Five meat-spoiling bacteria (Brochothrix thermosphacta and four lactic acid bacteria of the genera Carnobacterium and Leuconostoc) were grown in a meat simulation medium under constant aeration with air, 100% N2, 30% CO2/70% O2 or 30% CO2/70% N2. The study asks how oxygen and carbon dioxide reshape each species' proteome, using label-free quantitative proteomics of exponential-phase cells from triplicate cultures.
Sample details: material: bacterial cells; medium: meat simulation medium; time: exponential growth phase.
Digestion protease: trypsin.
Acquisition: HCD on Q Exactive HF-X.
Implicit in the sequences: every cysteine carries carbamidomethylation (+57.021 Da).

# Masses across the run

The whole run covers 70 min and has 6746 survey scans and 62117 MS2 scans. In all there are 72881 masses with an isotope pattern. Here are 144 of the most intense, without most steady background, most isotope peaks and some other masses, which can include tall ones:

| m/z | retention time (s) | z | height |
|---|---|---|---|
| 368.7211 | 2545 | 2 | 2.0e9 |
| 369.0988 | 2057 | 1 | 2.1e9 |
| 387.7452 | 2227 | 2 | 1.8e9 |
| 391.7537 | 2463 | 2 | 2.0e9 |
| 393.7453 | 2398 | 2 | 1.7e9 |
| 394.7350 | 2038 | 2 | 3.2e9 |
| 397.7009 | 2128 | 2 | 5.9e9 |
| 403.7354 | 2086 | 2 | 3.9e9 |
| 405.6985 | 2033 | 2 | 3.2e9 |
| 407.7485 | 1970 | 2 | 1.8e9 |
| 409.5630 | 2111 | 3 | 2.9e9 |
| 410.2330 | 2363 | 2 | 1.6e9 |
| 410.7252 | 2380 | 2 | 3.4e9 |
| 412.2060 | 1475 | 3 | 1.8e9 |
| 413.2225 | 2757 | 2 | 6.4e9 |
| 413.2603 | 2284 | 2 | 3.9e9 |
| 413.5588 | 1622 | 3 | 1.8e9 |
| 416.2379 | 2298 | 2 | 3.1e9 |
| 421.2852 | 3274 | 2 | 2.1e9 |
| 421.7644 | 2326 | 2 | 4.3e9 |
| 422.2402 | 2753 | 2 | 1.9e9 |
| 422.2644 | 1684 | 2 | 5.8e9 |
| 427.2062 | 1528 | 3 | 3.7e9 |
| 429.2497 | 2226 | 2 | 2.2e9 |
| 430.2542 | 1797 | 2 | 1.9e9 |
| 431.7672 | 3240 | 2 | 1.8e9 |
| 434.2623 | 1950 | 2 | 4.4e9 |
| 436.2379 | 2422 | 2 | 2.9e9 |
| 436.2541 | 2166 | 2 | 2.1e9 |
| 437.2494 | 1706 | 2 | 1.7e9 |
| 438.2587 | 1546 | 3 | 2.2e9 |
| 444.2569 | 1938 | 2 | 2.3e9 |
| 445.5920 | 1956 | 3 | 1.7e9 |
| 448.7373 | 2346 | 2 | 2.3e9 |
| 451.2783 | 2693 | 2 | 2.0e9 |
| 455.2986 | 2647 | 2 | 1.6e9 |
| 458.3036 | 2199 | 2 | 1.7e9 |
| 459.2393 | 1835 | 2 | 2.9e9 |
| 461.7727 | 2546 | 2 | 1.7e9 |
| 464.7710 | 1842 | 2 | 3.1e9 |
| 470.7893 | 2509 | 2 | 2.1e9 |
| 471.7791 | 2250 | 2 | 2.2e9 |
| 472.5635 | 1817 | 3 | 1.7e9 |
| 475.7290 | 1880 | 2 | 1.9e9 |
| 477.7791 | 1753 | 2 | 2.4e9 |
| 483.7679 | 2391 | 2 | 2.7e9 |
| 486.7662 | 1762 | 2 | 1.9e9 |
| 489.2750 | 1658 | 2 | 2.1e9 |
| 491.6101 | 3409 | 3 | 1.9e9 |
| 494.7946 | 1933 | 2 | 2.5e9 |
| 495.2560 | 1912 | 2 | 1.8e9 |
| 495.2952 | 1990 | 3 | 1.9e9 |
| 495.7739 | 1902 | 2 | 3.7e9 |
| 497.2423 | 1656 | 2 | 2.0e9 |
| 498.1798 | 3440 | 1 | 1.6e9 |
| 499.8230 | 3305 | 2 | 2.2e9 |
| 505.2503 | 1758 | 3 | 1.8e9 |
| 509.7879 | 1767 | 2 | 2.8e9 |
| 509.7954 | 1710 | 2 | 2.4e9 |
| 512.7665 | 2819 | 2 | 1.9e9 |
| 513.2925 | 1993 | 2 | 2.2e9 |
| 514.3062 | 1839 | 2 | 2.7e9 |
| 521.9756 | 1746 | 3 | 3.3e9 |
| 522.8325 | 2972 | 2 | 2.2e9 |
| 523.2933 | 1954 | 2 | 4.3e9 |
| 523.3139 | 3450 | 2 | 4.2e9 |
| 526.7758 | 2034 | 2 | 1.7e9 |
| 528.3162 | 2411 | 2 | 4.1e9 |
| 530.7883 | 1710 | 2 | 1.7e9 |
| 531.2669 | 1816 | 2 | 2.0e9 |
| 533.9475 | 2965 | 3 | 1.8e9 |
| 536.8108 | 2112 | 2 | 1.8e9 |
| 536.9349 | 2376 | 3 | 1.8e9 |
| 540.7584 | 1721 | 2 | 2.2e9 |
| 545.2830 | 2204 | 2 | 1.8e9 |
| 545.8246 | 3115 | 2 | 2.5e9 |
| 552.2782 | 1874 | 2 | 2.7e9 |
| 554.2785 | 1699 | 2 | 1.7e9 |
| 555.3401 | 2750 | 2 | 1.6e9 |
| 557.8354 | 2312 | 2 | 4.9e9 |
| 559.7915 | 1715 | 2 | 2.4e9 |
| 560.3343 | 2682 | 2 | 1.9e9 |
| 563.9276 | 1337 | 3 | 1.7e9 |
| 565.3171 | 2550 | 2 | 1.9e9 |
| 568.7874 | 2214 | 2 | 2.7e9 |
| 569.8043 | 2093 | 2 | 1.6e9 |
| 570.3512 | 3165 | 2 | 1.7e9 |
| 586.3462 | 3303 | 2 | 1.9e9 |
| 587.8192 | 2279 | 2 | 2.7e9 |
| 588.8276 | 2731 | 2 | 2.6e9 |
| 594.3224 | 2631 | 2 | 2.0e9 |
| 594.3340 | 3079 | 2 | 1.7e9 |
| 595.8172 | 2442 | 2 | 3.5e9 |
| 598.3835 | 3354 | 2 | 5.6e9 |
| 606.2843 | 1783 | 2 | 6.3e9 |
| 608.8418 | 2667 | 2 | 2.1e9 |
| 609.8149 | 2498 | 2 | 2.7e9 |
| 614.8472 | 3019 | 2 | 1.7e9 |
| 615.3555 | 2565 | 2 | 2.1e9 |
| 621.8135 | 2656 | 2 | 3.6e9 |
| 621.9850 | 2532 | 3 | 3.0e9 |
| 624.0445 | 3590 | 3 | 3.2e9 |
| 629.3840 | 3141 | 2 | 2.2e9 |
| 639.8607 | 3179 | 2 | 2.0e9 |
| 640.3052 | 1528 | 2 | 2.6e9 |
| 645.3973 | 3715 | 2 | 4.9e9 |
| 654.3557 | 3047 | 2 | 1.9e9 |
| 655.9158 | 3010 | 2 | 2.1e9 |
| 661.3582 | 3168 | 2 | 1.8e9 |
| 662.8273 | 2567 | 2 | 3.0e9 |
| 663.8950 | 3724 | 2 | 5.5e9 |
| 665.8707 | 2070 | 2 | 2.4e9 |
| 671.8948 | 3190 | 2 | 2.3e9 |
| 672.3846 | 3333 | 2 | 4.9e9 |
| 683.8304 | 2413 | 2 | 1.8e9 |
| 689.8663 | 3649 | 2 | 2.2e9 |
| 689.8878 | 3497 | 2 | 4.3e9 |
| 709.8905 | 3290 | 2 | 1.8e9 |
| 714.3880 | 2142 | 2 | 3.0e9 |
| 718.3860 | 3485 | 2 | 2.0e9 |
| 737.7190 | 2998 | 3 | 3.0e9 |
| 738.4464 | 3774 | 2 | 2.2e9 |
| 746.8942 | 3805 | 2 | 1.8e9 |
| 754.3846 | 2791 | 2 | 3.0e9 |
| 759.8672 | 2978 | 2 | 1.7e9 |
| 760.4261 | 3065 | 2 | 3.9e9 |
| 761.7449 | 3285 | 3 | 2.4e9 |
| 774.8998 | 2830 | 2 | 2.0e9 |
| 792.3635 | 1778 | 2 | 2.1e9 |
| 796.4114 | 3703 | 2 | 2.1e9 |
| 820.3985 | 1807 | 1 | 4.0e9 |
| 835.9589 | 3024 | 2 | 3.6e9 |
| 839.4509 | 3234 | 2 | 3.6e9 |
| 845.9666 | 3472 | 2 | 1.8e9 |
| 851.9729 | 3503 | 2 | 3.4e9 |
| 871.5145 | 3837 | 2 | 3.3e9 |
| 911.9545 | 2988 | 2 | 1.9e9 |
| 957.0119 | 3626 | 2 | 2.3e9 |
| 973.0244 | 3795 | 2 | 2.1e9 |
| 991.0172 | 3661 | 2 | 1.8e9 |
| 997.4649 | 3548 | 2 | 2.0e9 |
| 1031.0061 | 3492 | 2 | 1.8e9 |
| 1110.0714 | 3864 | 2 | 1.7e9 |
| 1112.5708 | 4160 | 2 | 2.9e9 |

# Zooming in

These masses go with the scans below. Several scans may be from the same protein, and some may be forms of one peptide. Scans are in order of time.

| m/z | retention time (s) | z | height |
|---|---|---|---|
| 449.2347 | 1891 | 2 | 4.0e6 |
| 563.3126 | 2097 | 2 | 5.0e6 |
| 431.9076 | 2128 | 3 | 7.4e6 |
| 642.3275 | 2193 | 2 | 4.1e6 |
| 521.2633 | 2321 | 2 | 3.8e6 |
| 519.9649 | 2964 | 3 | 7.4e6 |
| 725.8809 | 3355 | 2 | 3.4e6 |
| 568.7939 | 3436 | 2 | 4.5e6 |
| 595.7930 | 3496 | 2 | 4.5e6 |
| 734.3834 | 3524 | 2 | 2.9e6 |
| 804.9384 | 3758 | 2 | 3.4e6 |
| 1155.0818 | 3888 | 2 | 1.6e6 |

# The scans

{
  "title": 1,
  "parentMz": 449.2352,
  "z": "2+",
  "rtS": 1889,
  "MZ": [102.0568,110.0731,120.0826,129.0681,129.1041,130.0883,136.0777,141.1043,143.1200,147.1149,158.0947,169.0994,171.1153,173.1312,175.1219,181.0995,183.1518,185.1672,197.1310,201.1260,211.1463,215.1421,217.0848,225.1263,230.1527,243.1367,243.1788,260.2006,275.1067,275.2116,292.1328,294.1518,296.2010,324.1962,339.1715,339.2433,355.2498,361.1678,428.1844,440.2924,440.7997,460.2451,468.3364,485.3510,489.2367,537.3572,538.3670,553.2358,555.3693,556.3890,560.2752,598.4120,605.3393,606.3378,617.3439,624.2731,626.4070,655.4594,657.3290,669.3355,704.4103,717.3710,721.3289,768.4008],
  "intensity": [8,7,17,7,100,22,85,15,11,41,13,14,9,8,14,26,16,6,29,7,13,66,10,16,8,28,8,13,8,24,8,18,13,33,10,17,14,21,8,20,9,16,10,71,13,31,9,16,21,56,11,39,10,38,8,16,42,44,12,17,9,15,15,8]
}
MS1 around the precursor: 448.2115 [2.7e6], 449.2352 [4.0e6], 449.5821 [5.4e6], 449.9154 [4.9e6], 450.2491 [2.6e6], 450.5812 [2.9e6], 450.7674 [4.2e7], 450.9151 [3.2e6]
Fragment annotation: no assignments
Peptide matches: no reliable match

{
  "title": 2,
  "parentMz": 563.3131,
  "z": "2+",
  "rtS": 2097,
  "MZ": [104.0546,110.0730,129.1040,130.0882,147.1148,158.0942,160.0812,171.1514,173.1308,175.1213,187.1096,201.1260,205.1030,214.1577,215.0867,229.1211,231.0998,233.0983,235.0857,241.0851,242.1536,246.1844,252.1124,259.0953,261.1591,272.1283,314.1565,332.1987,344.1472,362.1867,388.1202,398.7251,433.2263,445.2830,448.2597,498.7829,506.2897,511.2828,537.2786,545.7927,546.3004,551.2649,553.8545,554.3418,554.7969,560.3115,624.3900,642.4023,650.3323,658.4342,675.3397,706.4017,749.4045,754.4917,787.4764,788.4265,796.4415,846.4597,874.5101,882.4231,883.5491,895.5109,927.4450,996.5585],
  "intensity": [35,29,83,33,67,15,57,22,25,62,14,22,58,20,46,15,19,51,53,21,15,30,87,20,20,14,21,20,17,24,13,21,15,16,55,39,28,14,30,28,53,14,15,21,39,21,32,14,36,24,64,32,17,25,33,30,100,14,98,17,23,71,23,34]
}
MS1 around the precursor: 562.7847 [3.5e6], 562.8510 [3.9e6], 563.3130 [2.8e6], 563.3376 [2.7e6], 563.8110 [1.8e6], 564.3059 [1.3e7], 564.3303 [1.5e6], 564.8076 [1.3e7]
Fragment annotation: 175.1213 y1, 658.4342 y6, 787.4764 y7, 874.5101 y8, 506.2897 y9^2, 252.1124 b2, 158.0942 y1-NH3, 235.0857 b2-NH3, 846.4597 b8-H2O, 554.7969 precursor-NH3^2, 110.0730 imm. H
Peptide matches:
1. NHSEGLILSR, secure

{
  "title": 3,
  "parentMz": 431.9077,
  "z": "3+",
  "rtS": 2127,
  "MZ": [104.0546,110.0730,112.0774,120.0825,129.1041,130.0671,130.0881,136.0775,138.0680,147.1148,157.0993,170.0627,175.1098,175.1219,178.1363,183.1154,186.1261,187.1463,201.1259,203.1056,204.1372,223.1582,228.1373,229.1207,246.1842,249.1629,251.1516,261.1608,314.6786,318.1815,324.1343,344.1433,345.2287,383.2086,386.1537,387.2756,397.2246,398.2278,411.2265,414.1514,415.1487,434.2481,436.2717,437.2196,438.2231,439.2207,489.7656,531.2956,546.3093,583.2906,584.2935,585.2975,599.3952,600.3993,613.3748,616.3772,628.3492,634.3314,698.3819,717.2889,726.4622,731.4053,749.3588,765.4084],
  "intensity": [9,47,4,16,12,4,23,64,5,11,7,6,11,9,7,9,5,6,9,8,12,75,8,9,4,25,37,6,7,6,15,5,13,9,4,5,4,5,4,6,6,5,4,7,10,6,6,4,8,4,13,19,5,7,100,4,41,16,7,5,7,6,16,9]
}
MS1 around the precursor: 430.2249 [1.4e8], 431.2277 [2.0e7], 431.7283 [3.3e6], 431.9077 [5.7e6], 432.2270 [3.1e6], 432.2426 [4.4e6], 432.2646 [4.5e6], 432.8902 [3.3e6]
Fragment annotation: 175.1219 y1, 345.2287 y3, 531.2956 y5, 628.3492 y6, 314.6786 y6^2, 765.4084 y7, 383.2086 y7^2, 489.7656 y9^2, 546.3093 y10^2, 398.2278 y11^3, 203.1056 b2, 175.1098 a2, 110.0730 imm. H
Peptide matches:
1. TTLNVHPADGIR, secure

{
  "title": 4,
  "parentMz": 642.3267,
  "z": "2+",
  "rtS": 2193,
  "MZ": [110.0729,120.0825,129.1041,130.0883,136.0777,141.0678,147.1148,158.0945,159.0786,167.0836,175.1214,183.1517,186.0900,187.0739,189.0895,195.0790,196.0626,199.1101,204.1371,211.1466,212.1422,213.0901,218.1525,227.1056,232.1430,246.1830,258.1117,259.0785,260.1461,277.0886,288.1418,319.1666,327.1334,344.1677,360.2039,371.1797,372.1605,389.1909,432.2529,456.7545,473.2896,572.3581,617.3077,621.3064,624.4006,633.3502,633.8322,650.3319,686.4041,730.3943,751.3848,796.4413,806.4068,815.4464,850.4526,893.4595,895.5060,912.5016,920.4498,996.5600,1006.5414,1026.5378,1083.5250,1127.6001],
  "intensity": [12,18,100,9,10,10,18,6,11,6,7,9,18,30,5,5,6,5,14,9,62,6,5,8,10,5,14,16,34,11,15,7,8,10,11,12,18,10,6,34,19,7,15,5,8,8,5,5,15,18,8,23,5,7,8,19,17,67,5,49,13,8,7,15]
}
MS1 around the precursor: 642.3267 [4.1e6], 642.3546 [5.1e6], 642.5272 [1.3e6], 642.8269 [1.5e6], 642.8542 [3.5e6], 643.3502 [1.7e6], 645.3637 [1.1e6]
Fragment annotation: 175.1214 y1, 232.1430 y2, 360.2039 y3, 473.2896 y4, 572.3581 y5, 686.4041 y6, 815.4464 y7, 912.5016 y8, 456.7545 y8^2, 1026.5378 y9, 187.0739 b2, 258.1117 b3, 372.1605 b4, 158.0945 y1-NH3, 159.0786 a2
Peptide matches:
1. GEANPENVIQGR, secure

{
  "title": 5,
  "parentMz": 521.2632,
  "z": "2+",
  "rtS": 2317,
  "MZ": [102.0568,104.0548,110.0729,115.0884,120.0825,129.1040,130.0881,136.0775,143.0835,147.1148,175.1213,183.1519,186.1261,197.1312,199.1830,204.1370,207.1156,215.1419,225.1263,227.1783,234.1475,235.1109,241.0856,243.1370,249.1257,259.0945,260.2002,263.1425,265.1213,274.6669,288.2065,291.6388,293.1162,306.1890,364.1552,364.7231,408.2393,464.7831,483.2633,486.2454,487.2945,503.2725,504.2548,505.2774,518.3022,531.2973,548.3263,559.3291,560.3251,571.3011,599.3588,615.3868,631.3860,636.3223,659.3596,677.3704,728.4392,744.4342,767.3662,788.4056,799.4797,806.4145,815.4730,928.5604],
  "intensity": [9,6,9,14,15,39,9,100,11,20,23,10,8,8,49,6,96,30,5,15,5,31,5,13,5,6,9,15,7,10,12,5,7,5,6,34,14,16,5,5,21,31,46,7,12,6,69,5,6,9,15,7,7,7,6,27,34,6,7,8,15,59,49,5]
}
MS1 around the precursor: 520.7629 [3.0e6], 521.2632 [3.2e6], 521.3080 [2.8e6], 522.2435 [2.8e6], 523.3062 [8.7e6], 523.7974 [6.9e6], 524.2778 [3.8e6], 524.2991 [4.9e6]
Fragment annotation: 175.1213 y1, 288.2065 y2, 548.3263 y4, 274.6669 y4^2, 677.3704 y5, 806.4145 y6, 235.1109 b2, 364.1552 b3, 531.2973 y4-NH3, 659.3596 y5-H2O, 788.4056 y6-H2O, 207.1156 a2, 102.0568 imm. E, 136.0775 imm. Y
Peptide matches:
1. AYEEPYLR selected as M+1, secure

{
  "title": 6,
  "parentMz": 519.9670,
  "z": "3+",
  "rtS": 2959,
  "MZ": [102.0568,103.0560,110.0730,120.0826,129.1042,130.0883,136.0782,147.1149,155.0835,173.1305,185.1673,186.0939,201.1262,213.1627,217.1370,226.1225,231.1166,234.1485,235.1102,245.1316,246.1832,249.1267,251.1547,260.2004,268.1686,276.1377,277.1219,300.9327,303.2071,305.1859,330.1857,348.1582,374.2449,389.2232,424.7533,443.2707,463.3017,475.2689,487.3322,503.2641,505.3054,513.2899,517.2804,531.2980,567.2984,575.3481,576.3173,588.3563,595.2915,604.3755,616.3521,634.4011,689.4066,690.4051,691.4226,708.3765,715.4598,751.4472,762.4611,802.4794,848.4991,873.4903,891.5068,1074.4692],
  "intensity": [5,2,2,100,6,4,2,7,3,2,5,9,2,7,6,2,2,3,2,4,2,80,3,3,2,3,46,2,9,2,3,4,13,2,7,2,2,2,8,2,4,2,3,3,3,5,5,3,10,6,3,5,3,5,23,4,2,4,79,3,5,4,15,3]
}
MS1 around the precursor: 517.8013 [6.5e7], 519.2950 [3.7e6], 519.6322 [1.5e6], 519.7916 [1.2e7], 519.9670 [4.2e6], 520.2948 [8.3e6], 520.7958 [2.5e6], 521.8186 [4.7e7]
Fragment annotation: 147.1149 y1, 260.2004 y2, 575.3481 y5, 802.4794 y7, 531.2980 b5, 129.1042 y1-H2O, 130.0883 y1-NH3, 513.2899 b5-H2O, 120.0826 imm. F
Peptide matches:
1. KGPFTPQNLSIDLK, probable
Likely co-fragmented peptide: FEAGFIAGVK/2 at m/z 519.79, with 246.1832 y2, 277.1219 b2, 303.2071 y3, 348.1582 b3, 374.2449 y4, 487.3322 y5, 634.4011 y6, 691.4226 y7, 762.4611 y8, 891.5068 y9

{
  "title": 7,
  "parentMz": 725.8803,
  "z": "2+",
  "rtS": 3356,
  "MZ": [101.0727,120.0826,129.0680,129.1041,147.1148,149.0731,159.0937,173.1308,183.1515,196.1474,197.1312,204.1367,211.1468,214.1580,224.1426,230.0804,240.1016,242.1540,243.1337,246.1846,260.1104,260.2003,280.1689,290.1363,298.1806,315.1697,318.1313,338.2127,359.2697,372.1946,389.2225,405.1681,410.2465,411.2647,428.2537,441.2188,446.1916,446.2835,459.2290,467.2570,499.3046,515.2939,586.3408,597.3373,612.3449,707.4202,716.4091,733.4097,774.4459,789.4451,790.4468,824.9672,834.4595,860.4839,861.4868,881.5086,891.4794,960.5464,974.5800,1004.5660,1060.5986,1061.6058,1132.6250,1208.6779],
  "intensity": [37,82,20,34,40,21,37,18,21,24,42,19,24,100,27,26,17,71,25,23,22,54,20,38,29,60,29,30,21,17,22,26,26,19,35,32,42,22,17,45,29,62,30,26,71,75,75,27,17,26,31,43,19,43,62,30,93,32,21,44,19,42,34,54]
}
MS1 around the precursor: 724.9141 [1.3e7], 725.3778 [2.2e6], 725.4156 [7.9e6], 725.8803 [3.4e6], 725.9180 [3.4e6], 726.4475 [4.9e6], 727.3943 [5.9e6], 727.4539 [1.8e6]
Fragment annotation: 499.3046 y4, 586.3408 y5, 733.4097 y6, 834.4595 y7, 891.4794 y8, 1004.5660 y9, 1132.6250 y10, 318.1313 b2, 446.1916 b3, 290.1363 a2, 280.1689 int SPI-H2O, 298.1806 int SPI, 101.0727 imm. Q, 120.0826 imm. F, 159.0937 imm. W
Peptide matches:
1. WMQLGTFSPINR selected as M+1, secure

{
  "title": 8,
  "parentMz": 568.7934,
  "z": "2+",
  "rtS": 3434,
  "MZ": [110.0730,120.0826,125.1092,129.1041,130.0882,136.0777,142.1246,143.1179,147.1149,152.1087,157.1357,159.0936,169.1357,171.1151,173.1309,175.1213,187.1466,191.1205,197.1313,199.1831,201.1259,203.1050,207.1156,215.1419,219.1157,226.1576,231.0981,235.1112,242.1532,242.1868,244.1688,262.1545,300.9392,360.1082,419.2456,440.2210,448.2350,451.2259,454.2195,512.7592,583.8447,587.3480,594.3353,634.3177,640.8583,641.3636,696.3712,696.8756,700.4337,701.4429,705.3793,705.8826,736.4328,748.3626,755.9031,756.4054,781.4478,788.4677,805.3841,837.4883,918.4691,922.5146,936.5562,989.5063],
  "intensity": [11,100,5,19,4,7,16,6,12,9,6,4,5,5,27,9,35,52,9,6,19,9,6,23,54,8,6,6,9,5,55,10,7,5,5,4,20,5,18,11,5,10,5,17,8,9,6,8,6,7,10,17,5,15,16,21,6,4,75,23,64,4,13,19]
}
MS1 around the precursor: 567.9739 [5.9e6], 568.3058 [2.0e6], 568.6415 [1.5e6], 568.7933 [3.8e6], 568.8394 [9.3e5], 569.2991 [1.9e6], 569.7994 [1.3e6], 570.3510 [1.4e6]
Fragment annotation: 175.1213 y1, 262.1545 y2, 448.2350 y3, 634.3177 y4, 748.3626 y5, 805.3841 y6, 918.4691 y7, 989.5063 y8, 219.1157 b2, 451.2259 y7-NH3^2, 191.1205 a2, 143.1179 int LG-CO, 171.1151 int LG, 242.1532 int ALG, 120.0826 imm. F, 159.0936 imm. W
Peptide matches:
1. FALGNWWSR, secure

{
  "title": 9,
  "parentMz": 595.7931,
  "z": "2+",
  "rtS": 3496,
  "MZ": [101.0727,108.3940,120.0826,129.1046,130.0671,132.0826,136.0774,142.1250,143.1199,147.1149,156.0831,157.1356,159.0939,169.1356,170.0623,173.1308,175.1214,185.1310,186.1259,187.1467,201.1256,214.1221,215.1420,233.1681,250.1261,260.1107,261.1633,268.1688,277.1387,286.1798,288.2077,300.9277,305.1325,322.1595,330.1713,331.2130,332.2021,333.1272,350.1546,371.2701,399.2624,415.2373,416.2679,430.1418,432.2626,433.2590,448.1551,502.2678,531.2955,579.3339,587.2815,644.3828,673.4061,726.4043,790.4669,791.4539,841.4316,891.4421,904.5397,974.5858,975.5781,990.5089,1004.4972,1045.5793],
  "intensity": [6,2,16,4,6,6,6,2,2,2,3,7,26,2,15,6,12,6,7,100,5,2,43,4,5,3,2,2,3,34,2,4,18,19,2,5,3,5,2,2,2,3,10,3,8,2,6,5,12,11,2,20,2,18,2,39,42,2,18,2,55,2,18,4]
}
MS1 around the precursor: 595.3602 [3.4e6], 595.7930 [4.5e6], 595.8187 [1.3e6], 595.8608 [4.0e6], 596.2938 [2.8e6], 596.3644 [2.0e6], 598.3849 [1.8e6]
Fragment annotation: 175.1214 y1, 331.2130 y3, 432.2626 y4, 579.3339 y5, 726.4043 y6, 841.4316 y7, 1004.4972 y8, 350.1546 b2, 415.2373 y4-NH3, 322.1595 a2, 587.2815 precursor-NH3^2, 120.0826 imm. F, 136.0774 imm. Y, 159.0939 imm. W
Peptide matches:
1. WYDFFTGVR, secure
Likely co-fragmented peptide: TIALFINQIR/2 at m/z 594.87, with 215.1420 b2, 286.1798 b3, 288.2077 y2, 399.2624 b4, 416.2679 y3, 790.4669 y6, 974.5858 y8

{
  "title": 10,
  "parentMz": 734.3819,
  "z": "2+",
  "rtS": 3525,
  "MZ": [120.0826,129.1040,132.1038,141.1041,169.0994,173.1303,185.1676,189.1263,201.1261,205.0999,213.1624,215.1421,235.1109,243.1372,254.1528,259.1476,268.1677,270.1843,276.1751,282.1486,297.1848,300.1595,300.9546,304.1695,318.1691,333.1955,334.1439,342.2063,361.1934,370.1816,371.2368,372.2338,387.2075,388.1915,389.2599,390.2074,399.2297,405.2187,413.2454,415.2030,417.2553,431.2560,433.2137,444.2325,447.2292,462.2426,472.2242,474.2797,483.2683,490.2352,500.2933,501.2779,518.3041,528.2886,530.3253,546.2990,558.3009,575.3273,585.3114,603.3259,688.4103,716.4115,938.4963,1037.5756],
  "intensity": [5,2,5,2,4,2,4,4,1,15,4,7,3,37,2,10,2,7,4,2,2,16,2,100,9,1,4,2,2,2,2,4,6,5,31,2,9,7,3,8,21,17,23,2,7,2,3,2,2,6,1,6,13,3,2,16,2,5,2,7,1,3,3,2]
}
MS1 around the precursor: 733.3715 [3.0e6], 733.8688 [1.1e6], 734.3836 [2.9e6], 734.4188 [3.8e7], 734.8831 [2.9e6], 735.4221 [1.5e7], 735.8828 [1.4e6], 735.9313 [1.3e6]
Fragment annotation: 938.4963 y8, 603.3259 y11^2, 235.1109 a2, 120.0826 imm. F
Peptide matches:
1. DFPAVTFLATEEK, uncertain

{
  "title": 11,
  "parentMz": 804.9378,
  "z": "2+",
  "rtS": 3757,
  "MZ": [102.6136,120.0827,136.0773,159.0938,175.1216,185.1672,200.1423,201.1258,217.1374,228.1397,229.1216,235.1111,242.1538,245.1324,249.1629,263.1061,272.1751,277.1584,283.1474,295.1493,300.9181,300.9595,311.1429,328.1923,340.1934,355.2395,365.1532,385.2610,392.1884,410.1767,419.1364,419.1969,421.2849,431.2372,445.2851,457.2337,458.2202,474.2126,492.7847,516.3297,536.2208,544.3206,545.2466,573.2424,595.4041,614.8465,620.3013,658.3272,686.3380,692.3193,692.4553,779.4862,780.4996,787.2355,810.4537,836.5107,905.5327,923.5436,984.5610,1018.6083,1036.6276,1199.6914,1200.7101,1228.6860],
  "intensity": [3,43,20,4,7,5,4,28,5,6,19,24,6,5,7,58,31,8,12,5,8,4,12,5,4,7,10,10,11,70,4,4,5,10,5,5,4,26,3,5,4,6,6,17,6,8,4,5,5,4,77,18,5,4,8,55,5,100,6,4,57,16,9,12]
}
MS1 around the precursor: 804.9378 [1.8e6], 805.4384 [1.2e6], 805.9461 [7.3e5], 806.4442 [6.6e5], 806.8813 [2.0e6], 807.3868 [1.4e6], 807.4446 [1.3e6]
Fragment annotation: 175.1216 y1, 272.1751 y2, 385.2610 y3, 595.4041 y5, 692.4553 y6, 779.4862 y7, 836.5107 y8, 923.5436 y9, 1036.6276 y10, 1199.6914 y11, 263.1061 b2, 410.1767 b3, 573.2424 b4, 905.5327 y9-H2O, 235.1111 a2, 545.2466 a4, 201.1258 int LS, 249.1629 int YL-CO, 277.1584 int YL, 283.1474 int FY-CO, 295.1493 int FF, 311.1429 int FY, 421.2849 int PPLL, 120.0827 imm. F, 136.0773 imm. Y
Peptide matches:
1. DFFYLSGSPPLLPR, secure

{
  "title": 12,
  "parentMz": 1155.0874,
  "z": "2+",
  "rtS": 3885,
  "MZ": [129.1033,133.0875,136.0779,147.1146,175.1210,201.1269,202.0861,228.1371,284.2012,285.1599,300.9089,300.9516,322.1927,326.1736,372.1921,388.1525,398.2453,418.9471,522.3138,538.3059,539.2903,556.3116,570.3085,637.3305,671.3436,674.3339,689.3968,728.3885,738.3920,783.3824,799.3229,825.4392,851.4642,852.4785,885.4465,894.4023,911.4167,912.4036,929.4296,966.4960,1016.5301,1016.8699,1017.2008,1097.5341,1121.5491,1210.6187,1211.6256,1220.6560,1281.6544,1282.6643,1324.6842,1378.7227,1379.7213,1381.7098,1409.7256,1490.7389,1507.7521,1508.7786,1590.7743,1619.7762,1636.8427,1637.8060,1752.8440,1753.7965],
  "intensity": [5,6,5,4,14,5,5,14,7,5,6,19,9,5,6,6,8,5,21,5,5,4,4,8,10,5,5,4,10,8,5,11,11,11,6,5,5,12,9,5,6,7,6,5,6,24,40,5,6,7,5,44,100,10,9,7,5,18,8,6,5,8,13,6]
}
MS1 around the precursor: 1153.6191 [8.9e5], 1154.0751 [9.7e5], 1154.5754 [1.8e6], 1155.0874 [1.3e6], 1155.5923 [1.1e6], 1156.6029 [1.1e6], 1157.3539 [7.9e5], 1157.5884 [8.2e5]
Fragment annotation: 175.1210 y1, 322.1927 y2, 522.3138 y4, 637.3305 y5, 738.3920 y6, 851.4642 y7, 966.4960 y8, 1210.6187 y10, 1281.6544 y11, 1378.7227 y12, 1507.7521 y13, 1097.5341 y20^2, 284.2012 b3, 398.2453 b4, 556.3116 b6, 671.3436 b7, 929.4296 b9, 1490.7389 y13-NH3, 1619.7762 y14-NH3, 538.3059 b6-H2O, 539.2903 b6-NH3, 911.4167 b9-H2O, 912.4036 b9-NH3, 285.1599 int GLN, 372.1921 int GLNS, 388.1525 int NSAD, 1211.6256 y10 isotope, 1282.6643 y11 isotope, 1379.7213 y12 isotope
Peptide matches:
1. LGLNSADEEPAPFDLTDSLFR selected as M+2, secure

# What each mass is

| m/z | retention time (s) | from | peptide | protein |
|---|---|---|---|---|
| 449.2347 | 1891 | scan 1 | unknown | - |
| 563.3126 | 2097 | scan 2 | NHSEGLILSR | Alpha-xylosidase (A0A7Z8D148) |
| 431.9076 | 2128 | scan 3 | TTLNVHPADGIR | Alpha-xylosidase (A0A7Z8D148) |
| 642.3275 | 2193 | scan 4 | GEANPENVIQGR | Alpha-xylosidase (A0A7Z8D148) |
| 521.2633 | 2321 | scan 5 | AYEEPYLR selected as M+1 | Alpha-xylosidase (A0A7Z8D148) |
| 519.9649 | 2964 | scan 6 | KGPFTPQNLSIDLK | Alpha-xylosidase (A0A7Z8D148) |
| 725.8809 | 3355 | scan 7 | WMQLGTFSPINR selected as M+1 | a variant or close relative of Alpha-xylosidase (A0A7Z8D148) |
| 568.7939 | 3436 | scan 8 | FALGNWWSR | Alpha-xylosidase (A0A7Z8D148) |
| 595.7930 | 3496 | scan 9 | WYDFFTGVR | Alpha-xylosidase (A0A7Z8D148) |
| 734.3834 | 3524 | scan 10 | DFPAVTFLATEEK (uncertain) | Alpha-xylosidase (A0A7Z8D148), if the peptide is right |
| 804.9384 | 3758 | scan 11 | DFFYLSGSPPLLPR | Alpha-xylosidase (A0A7Z8D148) |
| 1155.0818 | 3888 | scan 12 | LGLNSADEEPAPFDLTDSLFR selected as M+2 | Alpha-xylosidase (A0A7Z8D148) |

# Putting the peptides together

- Scans 2, 3, 4, 5, 6, 7, 8, 9, 11 and 12: 10 peptides of Alpha-xylosidase (CKN69_00695, A0A7Z8D148) or of its close relatives. Scan 10 may belong here too.